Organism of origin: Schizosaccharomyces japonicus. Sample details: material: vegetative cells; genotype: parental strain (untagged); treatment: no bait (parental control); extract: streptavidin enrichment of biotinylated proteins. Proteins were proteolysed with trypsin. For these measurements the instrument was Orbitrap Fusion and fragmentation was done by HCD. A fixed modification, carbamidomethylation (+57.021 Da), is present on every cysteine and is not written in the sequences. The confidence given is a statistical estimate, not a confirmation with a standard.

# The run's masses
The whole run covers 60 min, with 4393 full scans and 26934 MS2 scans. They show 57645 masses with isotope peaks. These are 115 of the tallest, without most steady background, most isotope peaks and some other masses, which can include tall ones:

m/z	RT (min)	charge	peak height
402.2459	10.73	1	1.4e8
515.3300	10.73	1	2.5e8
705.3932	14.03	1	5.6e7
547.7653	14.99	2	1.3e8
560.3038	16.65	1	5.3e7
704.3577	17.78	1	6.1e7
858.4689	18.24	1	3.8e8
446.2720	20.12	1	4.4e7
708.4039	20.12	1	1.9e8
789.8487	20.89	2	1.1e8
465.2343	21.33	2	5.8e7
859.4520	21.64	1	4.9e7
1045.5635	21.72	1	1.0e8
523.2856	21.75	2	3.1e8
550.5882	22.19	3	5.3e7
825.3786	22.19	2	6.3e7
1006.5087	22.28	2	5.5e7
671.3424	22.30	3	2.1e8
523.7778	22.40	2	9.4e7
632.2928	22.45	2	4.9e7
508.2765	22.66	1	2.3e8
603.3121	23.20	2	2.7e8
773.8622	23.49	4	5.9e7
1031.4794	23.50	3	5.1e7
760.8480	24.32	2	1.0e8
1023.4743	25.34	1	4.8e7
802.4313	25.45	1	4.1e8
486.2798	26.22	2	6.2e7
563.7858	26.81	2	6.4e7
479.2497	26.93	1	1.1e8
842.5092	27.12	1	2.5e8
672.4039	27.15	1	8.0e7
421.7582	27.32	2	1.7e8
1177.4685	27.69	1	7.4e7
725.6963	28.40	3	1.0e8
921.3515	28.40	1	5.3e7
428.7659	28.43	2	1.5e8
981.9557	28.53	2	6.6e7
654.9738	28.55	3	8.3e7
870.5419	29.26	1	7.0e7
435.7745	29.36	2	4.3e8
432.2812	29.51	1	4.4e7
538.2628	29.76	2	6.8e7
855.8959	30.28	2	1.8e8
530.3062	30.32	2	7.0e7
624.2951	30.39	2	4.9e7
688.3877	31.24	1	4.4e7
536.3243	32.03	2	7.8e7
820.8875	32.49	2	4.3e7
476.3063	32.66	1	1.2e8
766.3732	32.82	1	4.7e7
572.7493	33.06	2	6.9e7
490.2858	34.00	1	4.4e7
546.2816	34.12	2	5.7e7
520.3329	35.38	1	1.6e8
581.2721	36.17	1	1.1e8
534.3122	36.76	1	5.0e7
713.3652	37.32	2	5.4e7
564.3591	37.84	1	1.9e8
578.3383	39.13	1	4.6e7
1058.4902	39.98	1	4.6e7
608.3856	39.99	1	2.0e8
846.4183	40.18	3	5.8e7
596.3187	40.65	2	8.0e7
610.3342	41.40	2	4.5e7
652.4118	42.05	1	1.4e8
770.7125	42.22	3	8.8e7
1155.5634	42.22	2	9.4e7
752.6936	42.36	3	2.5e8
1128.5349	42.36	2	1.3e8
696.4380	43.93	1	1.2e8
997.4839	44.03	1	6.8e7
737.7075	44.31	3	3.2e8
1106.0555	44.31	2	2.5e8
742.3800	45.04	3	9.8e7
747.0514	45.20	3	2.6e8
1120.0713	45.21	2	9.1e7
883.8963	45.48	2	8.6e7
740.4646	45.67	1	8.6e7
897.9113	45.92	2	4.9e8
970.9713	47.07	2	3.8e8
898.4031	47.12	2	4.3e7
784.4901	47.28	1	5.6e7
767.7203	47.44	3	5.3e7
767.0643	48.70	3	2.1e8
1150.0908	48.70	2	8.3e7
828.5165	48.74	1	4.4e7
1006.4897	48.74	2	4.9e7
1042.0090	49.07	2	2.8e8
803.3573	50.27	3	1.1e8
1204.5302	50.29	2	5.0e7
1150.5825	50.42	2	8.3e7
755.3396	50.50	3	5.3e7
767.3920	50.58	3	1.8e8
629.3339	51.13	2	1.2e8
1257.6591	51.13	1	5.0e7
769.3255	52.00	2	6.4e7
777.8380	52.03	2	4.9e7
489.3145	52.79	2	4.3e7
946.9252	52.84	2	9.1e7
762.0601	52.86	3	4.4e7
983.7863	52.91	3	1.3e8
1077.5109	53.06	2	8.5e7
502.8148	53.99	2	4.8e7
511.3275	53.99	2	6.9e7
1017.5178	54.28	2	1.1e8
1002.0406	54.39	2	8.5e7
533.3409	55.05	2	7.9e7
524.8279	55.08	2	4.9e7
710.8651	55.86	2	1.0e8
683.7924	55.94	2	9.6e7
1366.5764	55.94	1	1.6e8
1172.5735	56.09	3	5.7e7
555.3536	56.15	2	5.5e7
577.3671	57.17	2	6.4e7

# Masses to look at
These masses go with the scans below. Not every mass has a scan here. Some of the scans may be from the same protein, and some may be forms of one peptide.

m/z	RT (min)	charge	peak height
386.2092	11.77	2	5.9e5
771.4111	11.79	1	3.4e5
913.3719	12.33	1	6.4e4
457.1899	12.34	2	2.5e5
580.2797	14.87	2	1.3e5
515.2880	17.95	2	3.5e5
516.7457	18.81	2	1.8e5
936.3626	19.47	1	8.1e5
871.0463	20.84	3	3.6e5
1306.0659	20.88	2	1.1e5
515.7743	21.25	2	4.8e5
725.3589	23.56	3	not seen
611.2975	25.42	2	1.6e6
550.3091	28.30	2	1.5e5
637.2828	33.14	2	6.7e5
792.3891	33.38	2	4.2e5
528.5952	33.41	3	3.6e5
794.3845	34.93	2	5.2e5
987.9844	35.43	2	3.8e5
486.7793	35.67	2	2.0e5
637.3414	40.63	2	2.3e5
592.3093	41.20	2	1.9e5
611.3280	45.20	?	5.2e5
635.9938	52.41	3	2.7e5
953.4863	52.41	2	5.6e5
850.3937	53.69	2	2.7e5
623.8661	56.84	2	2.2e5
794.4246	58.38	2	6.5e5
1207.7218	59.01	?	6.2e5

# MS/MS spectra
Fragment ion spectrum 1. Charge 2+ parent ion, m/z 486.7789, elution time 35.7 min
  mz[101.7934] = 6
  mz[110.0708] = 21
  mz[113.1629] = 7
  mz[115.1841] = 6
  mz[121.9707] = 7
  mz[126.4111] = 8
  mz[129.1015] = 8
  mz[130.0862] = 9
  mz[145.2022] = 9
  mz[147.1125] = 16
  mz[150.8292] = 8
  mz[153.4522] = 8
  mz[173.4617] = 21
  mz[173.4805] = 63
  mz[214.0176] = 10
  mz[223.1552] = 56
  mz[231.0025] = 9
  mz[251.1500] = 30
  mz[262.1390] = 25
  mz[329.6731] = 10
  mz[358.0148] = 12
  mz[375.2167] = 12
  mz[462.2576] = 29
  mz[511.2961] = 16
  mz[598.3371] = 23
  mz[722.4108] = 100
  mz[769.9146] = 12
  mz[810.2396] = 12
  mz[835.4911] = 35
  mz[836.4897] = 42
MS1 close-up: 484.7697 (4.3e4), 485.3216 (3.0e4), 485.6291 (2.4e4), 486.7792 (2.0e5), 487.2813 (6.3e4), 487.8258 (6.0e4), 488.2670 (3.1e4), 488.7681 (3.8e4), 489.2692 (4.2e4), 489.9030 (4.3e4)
Annotated peaks:
  147.11 y1 +K
  262.14 y2 +D
  375.22 y3 +L
  462.26 y4 +S
  722.41 y6 +FL
  835.49 y7 +I
  251.15 b2 +HI
  511.30 b4 +FL
  598.34 b5 +S
  129.10 y1-H2O
  130.09 y1-NH3
  223.16 a2
  110.07 immonium H
Potential peptides:
  HIFLSLDK | very strong
From: methionine--tRNA ligase (rar1, B6JZX1)

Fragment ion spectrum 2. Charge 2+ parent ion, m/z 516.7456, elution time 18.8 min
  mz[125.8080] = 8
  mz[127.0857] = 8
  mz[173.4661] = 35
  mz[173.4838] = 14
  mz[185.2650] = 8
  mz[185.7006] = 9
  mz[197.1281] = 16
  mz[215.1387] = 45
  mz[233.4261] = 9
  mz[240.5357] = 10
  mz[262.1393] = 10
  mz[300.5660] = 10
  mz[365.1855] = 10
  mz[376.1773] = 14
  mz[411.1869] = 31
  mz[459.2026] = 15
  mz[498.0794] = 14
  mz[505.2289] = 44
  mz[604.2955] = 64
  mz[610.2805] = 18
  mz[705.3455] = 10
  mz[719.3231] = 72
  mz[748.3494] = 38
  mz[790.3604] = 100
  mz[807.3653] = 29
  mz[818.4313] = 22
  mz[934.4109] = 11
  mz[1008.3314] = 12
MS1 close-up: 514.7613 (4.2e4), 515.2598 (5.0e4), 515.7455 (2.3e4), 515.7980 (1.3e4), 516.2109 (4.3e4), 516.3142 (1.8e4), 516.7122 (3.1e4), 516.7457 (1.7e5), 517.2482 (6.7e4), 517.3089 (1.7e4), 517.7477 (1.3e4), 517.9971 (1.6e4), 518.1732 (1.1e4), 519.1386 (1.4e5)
Annotated peaks:
  262.14 y2 +DK
  505.23 y4 +EN
  604.30 y5 +V
  719.32 y6 +D
  790.36 y7 +A
  411.19 b4-H2O
  215.14 a2
Potential peptides:
  ELADVENDK | very strong
From: Ubiquitin-conjugating enzyme E2 1 (ubc1, B6JX05)

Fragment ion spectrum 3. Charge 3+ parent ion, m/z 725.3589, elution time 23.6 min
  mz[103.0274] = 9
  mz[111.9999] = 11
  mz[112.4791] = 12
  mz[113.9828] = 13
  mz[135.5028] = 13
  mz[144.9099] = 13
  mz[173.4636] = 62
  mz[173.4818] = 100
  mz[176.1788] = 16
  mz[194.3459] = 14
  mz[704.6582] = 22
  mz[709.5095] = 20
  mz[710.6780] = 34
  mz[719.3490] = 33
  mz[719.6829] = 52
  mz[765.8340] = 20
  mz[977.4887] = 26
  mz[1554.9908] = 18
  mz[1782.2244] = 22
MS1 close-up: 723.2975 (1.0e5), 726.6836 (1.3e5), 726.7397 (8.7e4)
Annotated peaks: no ion series assigned
Potential peptides: no peptide assigned

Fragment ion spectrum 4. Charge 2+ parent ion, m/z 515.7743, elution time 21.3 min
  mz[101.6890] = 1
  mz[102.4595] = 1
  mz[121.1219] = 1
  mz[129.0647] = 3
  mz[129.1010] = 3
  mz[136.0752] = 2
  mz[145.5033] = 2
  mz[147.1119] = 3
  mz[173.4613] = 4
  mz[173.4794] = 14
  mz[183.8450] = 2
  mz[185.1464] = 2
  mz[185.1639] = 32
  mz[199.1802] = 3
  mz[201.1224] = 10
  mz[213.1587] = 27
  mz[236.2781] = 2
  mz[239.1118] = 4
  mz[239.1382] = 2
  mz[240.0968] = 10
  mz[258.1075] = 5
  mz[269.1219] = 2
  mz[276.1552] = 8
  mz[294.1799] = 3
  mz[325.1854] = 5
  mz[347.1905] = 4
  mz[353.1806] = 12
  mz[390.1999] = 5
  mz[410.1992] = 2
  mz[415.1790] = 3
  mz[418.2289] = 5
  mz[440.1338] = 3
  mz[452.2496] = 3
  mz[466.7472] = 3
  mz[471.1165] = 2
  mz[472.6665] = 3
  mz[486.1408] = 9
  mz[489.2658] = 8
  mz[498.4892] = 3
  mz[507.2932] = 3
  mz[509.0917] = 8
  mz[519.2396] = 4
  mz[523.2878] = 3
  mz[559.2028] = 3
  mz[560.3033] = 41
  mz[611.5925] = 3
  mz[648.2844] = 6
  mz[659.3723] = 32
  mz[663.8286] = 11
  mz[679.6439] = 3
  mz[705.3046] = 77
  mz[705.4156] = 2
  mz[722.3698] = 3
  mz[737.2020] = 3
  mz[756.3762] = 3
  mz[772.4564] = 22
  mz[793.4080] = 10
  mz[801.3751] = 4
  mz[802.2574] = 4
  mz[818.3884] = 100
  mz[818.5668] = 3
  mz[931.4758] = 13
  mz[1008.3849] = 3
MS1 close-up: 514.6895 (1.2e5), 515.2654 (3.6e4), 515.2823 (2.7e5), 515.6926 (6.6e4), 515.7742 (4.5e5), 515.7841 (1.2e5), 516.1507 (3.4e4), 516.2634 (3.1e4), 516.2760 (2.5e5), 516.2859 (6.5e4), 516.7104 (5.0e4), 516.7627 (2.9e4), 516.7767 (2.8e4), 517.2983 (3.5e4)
Annotated peaks:
  147.11 y1 +K
  276.16 y2 +E
  390.20 y3 +N
  519.24 y4 +E
  648.28 y5 +E
  705.30 y6 +G
  818.39 y7 +I
  931.48 y8 +L
  213.16 b2 +VL
  129.10 y1-H2O
  185.16 a2
Potential peptides:
  VLIGEENEK | very strong
From: Phosphotransferase (hxk2, B6K6Z4)
Likely interfering peptide: EQLVAAAAEK/2 at m/z 515.28, with b2 258.11, y3 347.19, y4 418.23, y5 489.27, y6 560.30, y7 659.37, y8 772.46

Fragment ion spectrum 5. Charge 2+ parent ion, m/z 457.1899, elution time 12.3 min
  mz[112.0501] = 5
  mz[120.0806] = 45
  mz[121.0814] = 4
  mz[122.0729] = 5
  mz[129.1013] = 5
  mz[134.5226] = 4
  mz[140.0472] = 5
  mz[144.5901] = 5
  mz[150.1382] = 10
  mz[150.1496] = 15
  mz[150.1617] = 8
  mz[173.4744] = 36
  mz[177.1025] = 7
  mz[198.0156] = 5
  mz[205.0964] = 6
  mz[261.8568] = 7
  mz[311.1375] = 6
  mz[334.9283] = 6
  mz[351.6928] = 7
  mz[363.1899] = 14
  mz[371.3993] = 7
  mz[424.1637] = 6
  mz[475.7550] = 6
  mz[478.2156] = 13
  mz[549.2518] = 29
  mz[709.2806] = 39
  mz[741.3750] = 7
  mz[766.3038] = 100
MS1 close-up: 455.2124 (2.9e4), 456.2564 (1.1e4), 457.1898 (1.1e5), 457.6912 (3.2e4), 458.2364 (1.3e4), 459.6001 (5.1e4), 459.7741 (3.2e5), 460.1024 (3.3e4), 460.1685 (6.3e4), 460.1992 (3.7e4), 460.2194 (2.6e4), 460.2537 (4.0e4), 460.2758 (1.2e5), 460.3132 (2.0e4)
Annotated peaks:
  363.19 y3 +SEK
  478.22 y4 +D
  549.25 y5 +A
  709.28 y6 +C
  766.30 y7 +G
  205.10 b2 +FG
  129.10 y1-H2O
  177.10 a2
  120.08 immonium F
Potential peptides:
  FGCADSEK | very strong
From: Phosphotransferase (hxk2, B6K6Z4)

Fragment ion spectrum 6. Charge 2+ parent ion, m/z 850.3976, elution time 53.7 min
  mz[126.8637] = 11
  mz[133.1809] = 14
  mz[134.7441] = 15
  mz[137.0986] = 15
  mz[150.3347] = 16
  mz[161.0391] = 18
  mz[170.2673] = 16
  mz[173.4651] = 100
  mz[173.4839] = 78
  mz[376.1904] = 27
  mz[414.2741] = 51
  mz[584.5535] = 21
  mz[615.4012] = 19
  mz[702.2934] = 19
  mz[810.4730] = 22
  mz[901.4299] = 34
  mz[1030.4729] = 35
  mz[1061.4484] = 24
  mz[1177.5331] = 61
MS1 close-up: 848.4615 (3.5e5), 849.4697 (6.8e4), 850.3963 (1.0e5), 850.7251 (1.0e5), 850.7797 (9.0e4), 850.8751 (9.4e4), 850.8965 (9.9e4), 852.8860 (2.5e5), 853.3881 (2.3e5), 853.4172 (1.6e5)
Annotated peaks:
  414.27 y4
  901.43 y8
  1030.47 y9 +E
  1177.53 y10 +F
  376.19 b3 +FDI
Potential peptides:
  FDIFFENEEDPVAK | strong
From: Dolichyl-phosphate-mannose--protein mannosyltransferase (ogm1, B6K6I3)

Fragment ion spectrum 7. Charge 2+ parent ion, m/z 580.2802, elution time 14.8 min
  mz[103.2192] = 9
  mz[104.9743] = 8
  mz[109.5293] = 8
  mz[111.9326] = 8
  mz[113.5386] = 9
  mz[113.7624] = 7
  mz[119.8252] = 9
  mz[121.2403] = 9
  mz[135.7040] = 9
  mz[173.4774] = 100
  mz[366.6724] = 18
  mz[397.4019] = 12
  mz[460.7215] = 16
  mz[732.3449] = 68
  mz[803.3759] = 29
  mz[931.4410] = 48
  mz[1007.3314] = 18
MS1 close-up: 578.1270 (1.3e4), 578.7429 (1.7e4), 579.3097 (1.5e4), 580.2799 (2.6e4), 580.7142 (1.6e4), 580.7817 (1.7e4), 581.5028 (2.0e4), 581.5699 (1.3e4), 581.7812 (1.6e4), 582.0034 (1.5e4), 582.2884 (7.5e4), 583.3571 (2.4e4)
Annotated peaks:
  732.34 y6
  366.67 y6++
  803.38 y7 +A
  931.44 y9 +GA
Potential peptides:
  VEGAAPCNSVR | strong
From: methionine--tRNA ligase (rar1, B6JZX1)

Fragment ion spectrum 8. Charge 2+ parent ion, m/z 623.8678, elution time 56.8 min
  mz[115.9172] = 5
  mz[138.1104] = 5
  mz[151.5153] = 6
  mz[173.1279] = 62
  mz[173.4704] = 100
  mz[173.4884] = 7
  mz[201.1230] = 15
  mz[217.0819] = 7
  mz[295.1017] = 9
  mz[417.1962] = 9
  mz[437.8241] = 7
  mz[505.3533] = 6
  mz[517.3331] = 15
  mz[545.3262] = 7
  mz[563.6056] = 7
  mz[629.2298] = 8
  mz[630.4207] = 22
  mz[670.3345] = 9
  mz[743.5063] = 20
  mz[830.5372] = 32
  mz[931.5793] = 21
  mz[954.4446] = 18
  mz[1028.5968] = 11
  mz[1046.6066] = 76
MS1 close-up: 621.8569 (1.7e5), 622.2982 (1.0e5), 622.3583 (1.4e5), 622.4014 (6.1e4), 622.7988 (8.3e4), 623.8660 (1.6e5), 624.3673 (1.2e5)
Annotated peaks:
  517.33 y5
  630.42 y6 +L
  743.51 y7 +I
  830.54 y8 +S
  931.58 y9 +T
  1046.61 y10 +D
  201.12 b2 +SI
  417.20 b4 +DT
  1028.60 y10-H2O
  173.13 a2
  217.08 DT internal
Potential peptides:
  SIDTSILSAIVK | very strong
From: Phosphotransferase (hxk2, B6K6Z4)

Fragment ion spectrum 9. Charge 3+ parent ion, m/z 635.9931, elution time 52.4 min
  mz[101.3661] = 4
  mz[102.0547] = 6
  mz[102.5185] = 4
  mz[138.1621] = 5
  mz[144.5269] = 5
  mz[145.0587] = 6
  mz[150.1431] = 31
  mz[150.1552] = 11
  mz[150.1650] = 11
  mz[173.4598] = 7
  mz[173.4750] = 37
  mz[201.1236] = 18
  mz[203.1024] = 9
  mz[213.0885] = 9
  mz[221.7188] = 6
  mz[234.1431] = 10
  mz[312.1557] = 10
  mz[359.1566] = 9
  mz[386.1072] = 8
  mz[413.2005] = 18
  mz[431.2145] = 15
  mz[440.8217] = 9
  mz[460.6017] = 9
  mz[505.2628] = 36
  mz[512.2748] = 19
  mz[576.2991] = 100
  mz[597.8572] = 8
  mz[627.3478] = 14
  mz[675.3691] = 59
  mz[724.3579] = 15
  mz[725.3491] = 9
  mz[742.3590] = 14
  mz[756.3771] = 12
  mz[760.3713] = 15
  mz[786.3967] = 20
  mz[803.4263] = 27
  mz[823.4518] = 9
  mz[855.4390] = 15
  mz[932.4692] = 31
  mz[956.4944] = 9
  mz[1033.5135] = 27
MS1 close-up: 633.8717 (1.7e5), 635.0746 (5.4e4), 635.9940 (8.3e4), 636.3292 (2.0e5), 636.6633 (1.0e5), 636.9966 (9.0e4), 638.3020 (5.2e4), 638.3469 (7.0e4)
Annotated peaks:
  234.14 y2 +SK
  505.26 y5 +GDV
  576.30 y6 +A
  675.37 y7 +V
  803.43 y8 +Q
  932.47 y9 +E
  1033.51 y10 +T
  201.12 b2 +VT
  431.21 b4 +ET
  760.37 b7 +VTE
  786.40 y8-NH3
  312.16 b3-H2O
  413.20 b4-H2O
  512.27 b5-H2O
  742.36 b7-H2O
  855.44 b8-H2O
  956.49 b9-H2O
  359.16 TEQ internal
  102.05 immonium E
Potential peptides:
  VTETVTEITEQVAGDVSK | very strong
From: RNA helicase (dbp3, B6K5V5)

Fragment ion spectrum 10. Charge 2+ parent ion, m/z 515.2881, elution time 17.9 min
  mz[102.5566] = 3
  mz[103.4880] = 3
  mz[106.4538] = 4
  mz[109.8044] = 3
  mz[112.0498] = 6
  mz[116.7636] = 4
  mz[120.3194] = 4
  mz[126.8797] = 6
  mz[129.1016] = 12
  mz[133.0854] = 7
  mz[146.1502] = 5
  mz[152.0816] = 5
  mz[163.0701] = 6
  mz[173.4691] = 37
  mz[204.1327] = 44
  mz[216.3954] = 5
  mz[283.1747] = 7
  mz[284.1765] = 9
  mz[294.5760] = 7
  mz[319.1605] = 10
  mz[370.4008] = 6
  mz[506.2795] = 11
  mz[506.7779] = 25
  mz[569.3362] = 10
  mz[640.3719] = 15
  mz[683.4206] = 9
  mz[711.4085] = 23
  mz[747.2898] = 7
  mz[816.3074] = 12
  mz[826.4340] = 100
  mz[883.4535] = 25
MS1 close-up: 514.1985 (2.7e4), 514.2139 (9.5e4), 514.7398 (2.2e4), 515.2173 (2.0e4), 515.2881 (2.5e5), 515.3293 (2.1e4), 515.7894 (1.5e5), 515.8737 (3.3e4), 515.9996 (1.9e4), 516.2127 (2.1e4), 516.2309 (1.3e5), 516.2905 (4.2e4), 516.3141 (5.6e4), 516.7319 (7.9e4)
Annotated peaks:
  204.13 y2 +GK
  319.16 y3 +D
  569.34 b5
  640.37 b6 +A
  711.41 b7 +A
  826.43 b8 +D
  883.45 b9 +G
  129.10 y1-H2O
  506.28 p-H2O++
Potential peptides:
  RLEGLAADGK | very strong
From: Phosphotransferase (hxk2, B6K6Z4)

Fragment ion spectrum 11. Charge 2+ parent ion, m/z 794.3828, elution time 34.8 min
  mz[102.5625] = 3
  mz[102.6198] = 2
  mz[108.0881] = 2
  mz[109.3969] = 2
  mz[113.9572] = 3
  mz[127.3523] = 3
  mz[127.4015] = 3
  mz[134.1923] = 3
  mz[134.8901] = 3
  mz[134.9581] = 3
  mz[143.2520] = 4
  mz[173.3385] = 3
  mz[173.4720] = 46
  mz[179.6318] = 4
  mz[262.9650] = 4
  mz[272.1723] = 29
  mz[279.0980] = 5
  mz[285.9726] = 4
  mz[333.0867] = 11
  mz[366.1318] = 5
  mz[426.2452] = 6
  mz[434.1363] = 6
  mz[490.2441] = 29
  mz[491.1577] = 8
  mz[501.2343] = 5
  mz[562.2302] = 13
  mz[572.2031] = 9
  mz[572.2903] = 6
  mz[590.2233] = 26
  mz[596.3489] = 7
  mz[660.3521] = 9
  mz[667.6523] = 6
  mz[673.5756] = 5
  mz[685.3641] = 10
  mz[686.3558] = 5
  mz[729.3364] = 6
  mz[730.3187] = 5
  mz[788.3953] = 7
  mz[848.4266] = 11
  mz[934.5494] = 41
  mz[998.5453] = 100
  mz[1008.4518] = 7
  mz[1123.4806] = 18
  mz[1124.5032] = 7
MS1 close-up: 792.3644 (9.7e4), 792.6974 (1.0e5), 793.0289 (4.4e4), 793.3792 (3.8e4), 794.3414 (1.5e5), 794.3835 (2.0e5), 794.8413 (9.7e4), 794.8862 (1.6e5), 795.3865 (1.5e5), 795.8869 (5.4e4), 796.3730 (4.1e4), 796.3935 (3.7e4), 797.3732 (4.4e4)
Annotated peaks:
  490.24 y4
  660.35 y6 +GI
  998.55 y9 +PLQ
  333.09 b3 +CGD
  434.14 b4 +T
  491.16 b5 +G
  590.22 b6 +V
  426.25 y4-CH4SO
  596.35 y6-CH4SO
  934.55 y9-CH4SO
  562.23 a6
Potential peptides:
  CGDTGVPLQGIPAM[Oxidation]R | very strong
From: 60S ribosomal protein L34 (rpl34a, B6JZ30)

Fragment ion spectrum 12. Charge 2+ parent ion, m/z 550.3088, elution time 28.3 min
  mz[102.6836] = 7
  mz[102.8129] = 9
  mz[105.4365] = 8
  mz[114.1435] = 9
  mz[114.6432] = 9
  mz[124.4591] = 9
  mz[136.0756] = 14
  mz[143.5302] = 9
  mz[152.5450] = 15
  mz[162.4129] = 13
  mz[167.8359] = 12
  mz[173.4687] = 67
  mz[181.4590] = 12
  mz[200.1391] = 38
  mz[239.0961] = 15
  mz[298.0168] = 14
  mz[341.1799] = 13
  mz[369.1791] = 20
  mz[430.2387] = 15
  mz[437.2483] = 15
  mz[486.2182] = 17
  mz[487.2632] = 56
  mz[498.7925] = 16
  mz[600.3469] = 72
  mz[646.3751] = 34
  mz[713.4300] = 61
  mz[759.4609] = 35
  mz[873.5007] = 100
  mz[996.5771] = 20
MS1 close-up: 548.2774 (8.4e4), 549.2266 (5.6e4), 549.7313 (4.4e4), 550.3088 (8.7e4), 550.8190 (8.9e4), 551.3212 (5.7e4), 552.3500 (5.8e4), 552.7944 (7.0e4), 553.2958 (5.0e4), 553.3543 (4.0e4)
Annotated peaks:
  430.24 y4
  487.26 y5 +G
  600.35 y6 +I
  713.43 y7 +I
  369.18 b4-H2O
Potential peptides:
  EASVIIGTPGR | strong
From: RNA helicase (dbp3, B6K5V5)

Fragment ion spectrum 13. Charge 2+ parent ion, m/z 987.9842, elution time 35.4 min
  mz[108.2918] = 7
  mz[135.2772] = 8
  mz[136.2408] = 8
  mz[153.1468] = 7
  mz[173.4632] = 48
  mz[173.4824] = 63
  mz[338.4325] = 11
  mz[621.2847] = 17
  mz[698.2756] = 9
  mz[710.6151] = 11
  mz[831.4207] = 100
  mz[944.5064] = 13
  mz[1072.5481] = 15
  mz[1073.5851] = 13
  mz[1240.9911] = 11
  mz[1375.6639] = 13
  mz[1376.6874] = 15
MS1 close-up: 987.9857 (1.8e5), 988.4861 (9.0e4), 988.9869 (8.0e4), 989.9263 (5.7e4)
Annotated peaks:
  621.28 y5
  831.42 y7 +PI
  944.51 y8 +I
  1375.66 y12
Potential peptides:
  GQTAEISSEQIPISEETR | strong
From: methionine--tRNA ligase (rar1, B6JZX1)

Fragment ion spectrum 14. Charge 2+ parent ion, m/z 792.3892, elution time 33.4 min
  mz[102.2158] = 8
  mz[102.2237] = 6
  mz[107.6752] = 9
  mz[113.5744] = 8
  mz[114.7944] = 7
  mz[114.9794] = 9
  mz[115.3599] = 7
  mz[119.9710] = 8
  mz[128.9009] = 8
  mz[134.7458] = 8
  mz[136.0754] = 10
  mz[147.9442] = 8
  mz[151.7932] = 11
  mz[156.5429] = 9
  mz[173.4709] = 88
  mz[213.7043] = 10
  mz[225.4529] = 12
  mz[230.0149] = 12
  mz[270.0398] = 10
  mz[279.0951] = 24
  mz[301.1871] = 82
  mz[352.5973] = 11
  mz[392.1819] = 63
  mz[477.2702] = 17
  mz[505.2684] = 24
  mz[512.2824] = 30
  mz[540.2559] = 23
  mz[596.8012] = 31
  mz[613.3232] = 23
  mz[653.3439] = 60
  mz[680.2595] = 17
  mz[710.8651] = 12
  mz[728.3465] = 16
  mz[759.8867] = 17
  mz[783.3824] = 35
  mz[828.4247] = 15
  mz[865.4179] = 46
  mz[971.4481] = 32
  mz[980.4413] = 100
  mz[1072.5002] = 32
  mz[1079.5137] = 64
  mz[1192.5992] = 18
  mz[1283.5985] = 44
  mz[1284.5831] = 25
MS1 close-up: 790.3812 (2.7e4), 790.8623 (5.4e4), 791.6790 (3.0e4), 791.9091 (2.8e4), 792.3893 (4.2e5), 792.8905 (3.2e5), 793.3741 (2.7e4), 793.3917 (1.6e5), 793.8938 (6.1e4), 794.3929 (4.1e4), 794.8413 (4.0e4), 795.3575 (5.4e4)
Annotated peaks:
  301.19 y3 +PGK
  512.28 y5 +PN
  613.32 y6 +T
  728.35 y7 +D
  865.42 y8 +H
  980.44 y9 +D
  1079.51 y10 +V
  540.26 y10++
  1192.60 y11 +L
  596.80 y11++
  653.34 y12++ +L
  710.87 y13++ +D
  279.10 b2 +YD
  392.18 b3 +L
  505.27 b4 +L
  971.45 b8
  1072.50 b9 +T
  1283.60 b11 +PN
  477.27 a4
  783.38 p-H2O++
  136.08 immonium Y
Potential peptides:
  YDLLVDHDTPNPGK | very strong
From: Phosphotransferase (hxk2, B6K6Z4)

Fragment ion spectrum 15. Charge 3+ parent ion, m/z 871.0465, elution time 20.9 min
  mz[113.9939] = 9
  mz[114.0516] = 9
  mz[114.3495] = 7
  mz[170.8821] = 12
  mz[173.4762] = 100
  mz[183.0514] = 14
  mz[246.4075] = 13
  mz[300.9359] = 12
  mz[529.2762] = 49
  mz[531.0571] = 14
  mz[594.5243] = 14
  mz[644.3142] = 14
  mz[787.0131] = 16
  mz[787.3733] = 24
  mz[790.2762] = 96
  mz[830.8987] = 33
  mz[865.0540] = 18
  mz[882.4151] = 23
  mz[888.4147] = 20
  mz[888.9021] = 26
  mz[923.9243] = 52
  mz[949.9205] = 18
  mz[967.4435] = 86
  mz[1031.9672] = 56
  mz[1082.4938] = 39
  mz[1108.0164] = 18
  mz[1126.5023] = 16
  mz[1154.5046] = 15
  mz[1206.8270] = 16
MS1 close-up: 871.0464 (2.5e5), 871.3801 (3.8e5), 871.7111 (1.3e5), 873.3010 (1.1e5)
Annotated peaks:
  529.28 y5
  644.31 y6 +D
  882.42 y8 +HT
  787.37 y15++
  830.90 y16++ +S
  888.41 y17++ +D
  923.92 y18++ +A
  967.44 y19++ +S
  1031.97 y20++ +E
  1082.49 y21++ +T
  1154.50 y23++ +GS
  865.05 p-H2O+++
Potential peptides:
  SESGSTESADSTTTSSTLHTDPDAAR | strong
From: RNA helicase (dbp3, B6K5V5)

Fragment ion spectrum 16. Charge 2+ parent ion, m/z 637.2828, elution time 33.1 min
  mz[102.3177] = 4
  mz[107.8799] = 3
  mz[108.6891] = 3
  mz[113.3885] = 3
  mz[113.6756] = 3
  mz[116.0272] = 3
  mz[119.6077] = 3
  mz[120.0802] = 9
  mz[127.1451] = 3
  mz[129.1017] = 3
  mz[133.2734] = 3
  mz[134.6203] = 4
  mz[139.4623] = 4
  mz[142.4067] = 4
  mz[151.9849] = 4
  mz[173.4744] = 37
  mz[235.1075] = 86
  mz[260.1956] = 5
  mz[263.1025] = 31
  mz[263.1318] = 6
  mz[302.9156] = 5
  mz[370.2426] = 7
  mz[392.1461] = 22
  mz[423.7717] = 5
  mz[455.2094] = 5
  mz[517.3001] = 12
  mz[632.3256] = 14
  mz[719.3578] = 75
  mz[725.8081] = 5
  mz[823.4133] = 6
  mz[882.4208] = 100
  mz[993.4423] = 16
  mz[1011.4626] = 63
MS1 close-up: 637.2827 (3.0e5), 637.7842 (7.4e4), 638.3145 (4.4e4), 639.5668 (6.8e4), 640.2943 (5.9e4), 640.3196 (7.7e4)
Annotated peaks:
  260.20 y2 +LK
  517.30 y4 +EQ
  632.33 y5 +D
  719.36 y6 +S
  882.42 y7 +Y
  1011.46 y8 +E
  263.10 b2 +DF
  392.15 b3 +E
  129.10 y1-H2O
  370.24 y3-H2O
  235.11 a2
  120.08 immonium F
Potential peptides:
  DFEYSDEQLK | very strong
From: Phosphotransferase (hxk2, B6K6Z4)

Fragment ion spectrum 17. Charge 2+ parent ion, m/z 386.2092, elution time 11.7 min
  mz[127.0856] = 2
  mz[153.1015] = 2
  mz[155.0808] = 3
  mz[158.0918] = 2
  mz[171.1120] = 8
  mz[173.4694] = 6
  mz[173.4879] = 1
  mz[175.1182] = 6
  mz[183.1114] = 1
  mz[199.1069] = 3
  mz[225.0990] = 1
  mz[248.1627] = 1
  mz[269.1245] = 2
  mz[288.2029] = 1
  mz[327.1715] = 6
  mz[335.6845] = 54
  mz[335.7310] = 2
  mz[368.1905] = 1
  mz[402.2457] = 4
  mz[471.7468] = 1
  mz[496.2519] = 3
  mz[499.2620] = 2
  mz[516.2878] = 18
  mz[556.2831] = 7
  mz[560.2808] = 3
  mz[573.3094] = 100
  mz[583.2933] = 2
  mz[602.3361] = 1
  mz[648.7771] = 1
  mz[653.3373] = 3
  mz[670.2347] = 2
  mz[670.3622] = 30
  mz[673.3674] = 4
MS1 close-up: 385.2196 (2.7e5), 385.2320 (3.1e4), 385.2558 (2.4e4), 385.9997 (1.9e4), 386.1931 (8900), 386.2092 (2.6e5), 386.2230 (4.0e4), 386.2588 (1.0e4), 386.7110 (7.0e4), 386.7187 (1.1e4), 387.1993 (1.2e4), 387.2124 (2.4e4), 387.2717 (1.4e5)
Annotated peaks:
  175.12 y1 +R
  288.20 y2 +L
  402.25 y3 +N
  516.29 y4 +N
  573.31 y5 +G
  670.36 y6 +P
  335.68 y6++
  199.11 b2 +TP
  158.09 y1-NH3
  499.26 y4-NH3
  556.28 y5-NH3
  653.34 y6-NH3
  327.17 y6-NH3++
  171.11 a2
  127.09 PG-CO internal
  155.08 PG internal
  269.12 PGN internal
  496.25 PGNNL internal
Potential peptides:
  TPGNNLR | very strong
From: 60S ribosomal protein L34 (rpl34a, B6JZ30)

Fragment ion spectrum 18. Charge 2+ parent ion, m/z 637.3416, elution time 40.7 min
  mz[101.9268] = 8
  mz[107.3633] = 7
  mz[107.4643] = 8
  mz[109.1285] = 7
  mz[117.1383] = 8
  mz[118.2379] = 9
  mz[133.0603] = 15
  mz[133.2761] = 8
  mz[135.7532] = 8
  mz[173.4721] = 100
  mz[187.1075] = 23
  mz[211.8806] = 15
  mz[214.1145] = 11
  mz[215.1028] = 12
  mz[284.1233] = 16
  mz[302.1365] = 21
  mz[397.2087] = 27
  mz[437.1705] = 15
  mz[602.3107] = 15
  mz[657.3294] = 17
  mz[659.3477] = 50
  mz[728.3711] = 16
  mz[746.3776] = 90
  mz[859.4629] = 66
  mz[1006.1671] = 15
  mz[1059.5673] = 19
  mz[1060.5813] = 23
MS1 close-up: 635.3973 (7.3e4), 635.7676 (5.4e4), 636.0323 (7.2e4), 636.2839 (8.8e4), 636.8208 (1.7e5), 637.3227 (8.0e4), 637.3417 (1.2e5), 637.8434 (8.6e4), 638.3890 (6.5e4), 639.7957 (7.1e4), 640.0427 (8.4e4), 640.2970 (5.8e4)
Annotated peaks:
  659.35 y6
  746.38 y7 +S
  859.46 y8 +L
  215.10 b2 +DV
  302.14 b3 +S
  728.37 y7-H2O
  284.12 b3-H2O
  397.21 b4-H2O
  187.11 a2
Potential peptides:
  DVSLLSGGELQR | strong
From: Translation initiation factor RLI1 (rli1, B6K4U5)

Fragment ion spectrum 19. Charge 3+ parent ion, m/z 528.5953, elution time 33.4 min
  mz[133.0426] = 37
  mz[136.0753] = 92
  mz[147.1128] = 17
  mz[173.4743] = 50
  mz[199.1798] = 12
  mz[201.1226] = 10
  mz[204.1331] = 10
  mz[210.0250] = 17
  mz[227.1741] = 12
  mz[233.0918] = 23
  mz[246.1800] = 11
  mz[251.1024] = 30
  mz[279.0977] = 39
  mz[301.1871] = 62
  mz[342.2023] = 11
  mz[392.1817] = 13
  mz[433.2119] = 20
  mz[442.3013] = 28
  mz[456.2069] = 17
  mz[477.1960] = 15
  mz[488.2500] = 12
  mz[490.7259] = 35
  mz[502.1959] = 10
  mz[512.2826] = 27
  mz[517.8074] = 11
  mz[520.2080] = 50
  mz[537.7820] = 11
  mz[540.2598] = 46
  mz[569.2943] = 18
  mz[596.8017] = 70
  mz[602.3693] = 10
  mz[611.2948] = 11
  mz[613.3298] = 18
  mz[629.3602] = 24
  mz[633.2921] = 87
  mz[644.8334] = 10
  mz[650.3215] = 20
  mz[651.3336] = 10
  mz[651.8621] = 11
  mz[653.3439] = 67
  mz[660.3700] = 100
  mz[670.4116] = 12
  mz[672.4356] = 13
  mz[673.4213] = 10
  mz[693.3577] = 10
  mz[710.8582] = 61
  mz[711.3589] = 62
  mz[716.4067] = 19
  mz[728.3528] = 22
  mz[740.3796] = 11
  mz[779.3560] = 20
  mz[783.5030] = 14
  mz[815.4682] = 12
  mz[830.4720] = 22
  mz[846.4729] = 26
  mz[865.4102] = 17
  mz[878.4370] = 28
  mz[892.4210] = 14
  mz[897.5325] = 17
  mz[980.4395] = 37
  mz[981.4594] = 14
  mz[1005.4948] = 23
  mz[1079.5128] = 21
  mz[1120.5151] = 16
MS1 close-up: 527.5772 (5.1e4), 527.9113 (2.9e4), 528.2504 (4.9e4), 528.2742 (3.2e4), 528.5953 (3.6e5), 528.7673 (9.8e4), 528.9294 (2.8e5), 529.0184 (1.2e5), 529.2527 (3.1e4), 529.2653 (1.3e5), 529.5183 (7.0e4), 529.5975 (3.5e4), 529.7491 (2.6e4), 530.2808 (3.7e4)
Same neutral mass as scan 14, at another charge and at about the same time. Shared peaks include scan 14's y7, y8, y9, y10, y10++, y11++, y12++ and y13++.
Annotated peaks:
  147.11 y1 +K
  204.13 y2 +G
  301.19 y3 +P
  512.28 y5 +PN
  613.33 y6 +T
  728.35 y7 +D
  865.41 y8 +H
  433.21 y8++
  980.44 y9 +D
  490.73 y9++
  1079.51 y10 +V
  540.26 y10++
  596.80 y11++ +L
  653.34 y12++ +L
  710.86 y13++ +D
  279.10 b2 +YD
  392.18 b3 +L
  644.83 y12-NH3++
  633.29 b11-H2O++
  251.10 a2
  199.18 LL-CO internal
  227.17 LL internal
  342.20 DLL internal
  136.08 immonium Y
  711.36 y13++ isotope
Potential peptides:
  YDLLVDHDTPNPGK | very strong
From: Phosphotransferase (hxk2, B6K6Z4)

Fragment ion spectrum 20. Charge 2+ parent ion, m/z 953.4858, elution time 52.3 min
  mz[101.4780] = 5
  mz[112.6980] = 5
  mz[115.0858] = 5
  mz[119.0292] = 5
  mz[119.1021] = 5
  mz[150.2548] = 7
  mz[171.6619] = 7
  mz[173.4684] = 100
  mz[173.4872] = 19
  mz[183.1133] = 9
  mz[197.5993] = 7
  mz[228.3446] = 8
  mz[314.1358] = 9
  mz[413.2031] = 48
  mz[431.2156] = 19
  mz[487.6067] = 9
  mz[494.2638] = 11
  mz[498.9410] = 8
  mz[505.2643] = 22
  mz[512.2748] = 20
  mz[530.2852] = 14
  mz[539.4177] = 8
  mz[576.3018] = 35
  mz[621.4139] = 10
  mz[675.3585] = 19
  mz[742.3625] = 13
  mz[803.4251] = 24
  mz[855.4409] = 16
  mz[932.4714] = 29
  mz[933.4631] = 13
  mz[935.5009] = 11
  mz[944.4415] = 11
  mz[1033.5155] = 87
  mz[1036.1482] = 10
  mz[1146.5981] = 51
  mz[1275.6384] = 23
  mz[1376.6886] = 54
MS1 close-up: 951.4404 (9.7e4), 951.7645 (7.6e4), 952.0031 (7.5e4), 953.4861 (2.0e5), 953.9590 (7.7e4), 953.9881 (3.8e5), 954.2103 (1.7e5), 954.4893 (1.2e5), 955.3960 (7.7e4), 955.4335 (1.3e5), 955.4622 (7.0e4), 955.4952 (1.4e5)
The same neutral mass as scan 9, in a different charge state and at about the same time. The peaks in common include that scan's b4, y5, y6, y7, y8, y9 and y10.
Annotated peaks:
  505.26 y5
  576.30 y6 +A
  675.36 y7 +V
  803.43 y8 +Q
  932.47 y9 +E
  1033.52 y10 +T
  1146.60 y11 +I
  1275.64 y12 +E
  1376.69 y13 +T
  431.22 b4
  530.29 b5 +V
  183.11 b2-H2O
  413.20 b4-H2O
  512.27 b5-H2O
  742.36 b7-H2O
  855.44 b8-H2O
Potential peptides:
  VTETVTEITEQVAGDVSK | very strong
From: RNA helicase (dbp3, B6K5V5)

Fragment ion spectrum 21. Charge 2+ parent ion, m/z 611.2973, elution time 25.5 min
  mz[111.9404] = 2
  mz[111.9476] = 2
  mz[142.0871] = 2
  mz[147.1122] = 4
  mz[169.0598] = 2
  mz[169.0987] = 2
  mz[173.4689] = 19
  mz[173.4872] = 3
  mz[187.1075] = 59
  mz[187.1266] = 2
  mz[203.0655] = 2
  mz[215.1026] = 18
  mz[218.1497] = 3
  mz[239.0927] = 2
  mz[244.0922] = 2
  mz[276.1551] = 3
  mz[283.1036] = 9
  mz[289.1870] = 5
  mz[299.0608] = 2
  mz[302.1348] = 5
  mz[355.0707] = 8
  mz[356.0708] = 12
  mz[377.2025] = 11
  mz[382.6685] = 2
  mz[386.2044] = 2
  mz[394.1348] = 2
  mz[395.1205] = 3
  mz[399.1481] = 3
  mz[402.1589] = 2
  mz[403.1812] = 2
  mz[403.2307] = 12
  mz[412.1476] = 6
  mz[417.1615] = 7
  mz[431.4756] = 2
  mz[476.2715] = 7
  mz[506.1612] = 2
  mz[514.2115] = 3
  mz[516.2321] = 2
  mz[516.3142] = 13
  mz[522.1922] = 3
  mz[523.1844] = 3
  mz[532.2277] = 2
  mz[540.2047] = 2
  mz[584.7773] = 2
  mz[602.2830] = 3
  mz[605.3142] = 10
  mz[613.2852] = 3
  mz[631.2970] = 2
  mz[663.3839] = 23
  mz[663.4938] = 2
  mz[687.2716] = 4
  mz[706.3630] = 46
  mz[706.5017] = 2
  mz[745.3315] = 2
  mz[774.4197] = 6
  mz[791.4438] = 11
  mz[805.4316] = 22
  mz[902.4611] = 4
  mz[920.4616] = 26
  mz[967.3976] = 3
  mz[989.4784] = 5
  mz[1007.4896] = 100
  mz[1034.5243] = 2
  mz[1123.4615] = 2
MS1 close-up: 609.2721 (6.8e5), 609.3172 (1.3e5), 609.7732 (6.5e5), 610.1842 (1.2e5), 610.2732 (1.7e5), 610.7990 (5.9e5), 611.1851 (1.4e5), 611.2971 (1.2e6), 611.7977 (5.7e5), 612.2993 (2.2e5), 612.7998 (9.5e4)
Annotated peaks:
  147.11 y1 +K
  276.16 y2 +E
  377.20 y3 +T
  476.27 y4 +V
  605.31 y5 +E
  706.36 y6 +T
  805.43 y7 +V
  920.46 y8 +D
  1007.49 y9 +S
  215.10 b2 +DV
  302.13 b3 +S
  417.16 b4 +D
  516.23 b5 +V
  989.48 y9-H2O
  399.15 b4-H2O
  187.11 a2
  203.07 SD internal
  403.18 SDVT internal
Potential peptides:
  DVSDVTEVTEK | very strong
From: RNA helicase (dbp3, B6K5V5)

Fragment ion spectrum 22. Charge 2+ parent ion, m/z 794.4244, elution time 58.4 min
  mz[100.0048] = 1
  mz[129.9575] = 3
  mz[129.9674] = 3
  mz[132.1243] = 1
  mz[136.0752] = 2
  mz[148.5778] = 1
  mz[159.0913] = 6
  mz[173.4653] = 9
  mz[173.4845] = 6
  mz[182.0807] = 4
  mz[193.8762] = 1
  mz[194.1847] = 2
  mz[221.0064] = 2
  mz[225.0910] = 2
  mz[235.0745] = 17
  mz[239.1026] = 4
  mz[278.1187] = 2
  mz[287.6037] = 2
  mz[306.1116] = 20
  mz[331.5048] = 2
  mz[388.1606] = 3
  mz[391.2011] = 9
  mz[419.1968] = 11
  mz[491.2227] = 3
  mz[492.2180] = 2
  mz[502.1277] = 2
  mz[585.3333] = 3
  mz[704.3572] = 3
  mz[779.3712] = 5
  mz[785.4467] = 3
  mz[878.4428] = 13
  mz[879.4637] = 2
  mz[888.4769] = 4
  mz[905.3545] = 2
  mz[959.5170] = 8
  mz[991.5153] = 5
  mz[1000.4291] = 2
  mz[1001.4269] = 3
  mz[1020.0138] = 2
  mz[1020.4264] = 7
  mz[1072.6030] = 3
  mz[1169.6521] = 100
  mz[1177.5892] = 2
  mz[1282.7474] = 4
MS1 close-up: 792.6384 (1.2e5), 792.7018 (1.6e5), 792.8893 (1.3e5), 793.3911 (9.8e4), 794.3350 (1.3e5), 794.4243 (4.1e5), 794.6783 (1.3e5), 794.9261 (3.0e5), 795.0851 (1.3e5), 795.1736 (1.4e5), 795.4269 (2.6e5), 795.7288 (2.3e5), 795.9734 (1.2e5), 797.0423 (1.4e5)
Annotated peaks:
  704.36 y6
  888.48 y8 +AI
  959.52 y9 +A
  1072.60 y10 +I
  1169.65 y11 +P
  585.33 y11++
  1282.75 y12 +I
  235.07 b2 +M[Oxidation]S
  306.11 b3 +A
  419.20 b4 +I
  278.12 a3
  391.20 a4
Potential peptides:
  M[Oxidation]SAIPIAAILEETGR | very strong
From: Phosphotransferase (hxk2, B6K6Z4)

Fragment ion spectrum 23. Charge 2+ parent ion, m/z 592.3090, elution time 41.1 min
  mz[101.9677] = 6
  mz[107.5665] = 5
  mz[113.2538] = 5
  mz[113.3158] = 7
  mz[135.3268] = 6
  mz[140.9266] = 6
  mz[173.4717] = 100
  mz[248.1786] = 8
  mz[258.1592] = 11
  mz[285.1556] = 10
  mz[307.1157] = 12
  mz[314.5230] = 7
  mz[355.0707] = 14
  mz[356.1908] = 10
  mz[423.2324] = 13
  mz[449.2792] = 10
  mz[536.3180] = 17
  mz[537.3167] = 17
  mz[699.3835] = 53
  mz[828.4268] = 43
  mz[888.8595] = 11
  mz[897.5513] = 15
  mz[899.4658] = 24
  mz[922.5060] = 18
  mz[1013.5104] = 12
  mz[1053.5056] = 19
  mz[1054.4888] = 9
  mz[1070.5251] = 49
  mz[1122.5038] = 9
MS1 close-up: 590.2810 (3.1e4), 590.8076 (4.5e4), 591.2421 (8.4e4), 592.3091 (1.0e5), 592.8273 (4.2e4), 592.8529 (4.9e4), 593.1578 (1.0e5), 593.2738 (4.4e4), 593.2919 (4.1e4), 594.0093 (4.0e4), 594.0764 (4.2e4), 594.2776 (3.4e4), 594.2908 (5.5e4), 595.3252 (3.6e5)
Annotated peaks:
  423.23 y3 +FTR
  536.32 y4 +L
  699.38 y5 +Y
  828.43 y6 +E
  899.47 y7 +A
  1013.51 y8 +N
  1070.53 y9 +G
  285.16 b3 +IGN
  356.19 b4 +A
  258.16 y2-H2O
  1053.51 y9-NH3
Potential peptides:
  IGNAEYLFTR | very strong
From: methionine--tRNA ligase (rar1, B6JZX1)

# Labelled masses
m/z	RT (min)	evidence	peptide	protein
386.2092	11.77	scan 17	TPGNNLR	rpl34a
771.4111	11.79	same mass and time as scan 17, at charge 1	TPGNNLR	rpl34a
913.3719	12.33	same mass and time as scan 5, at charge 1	FGCADSEK	hxk2
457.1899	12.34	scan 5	FGCADSEK	hxk2
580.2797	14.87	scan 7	VEGAAPCNSVR	rar1
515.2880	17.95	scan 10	RLEGLAADGK	hxk2
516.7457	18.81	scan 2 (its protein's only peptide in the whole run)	ELADVENDK	ubc1 (rests on one peptide)
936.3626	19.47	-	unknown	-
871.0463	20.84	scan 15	SESGSTESADSTTTSSTLHTDPDAAR	dbp3
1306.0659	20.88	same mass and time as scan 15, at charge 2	SESGSTESADSTTTSSTLHTDPDAAR	dbp3
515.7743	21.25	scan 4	VLIGEENEK	hxk2
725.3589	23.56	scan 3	unknown	-
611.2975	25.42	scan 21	DVSDVTEVTEK	dbp3
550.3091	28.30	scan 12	EASVIIGTPGR	dbp3
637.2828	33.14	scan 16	DFEYSDEQLK	hxk2
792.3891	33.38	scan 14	YDLLVDHDTPNPGK	hxk2
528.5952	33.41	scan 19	YDLLVDHDTPNPGK	hxk2
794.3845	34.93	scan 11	CGDTGVPLQGIPAM[Oxidation]R	rpl34a
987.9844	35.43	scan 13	GQTAEISSEQIPISEETR	rar1
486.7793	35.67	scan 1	HIFLSLDK	rar1
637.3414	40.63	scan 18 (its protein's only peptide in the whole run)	DVSLLSGGELQR	rli1 (rests on one peptide)
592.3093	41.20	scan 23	IGNAEYLFTR	rar1
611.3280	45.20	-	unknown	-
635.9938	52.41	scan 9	VTETVTEITEQVAGDVSK	dbp3
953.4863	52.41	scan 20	VTETVTEITEQVAGDVSK	dbp3
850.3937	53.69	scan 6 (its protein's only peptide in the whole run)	FDIFFENEEDPVAK	ogm1 (rests on one peptide)
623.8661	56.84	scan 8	SIDTSILSAIVK	hxk2
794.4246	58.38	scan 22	M[Oxidation]SAIPIAAILEETGR	hxk2
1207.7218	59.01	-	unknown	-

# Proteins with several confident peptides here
- Scans 1, 7, 13 and 23: 4 peptides of methionine--tRNA ligase (rar1, B6JZX1). These scans cover residues 37-47, 181-198, 407-414 and 754-763 of its 781 residues.
- Scans 4, 5, 8, 10, 14, 16, 19 and 22: 7 peptides of Phosphotransferase (hxk2, B6K6Z4). These scans cover residues 15-24, 34-43, 129-136, 266-279, 322-333, 374-388 and 418-426 of its 454 residues.
- Scans 9, 12, 15, 20 and 21: 4 peptides of RNA helicase (dbp3, B6K5V5). These scans cover residues 37-47, 52-69, 94-119 and 261-271 of its 554 residues.
- Scans 11 and 17: 2 peptides of 60S ribosomal protein L34 (rpl34a, B6JZ30). These scans cover residues 25-31 and 44-58 of its 111 residues.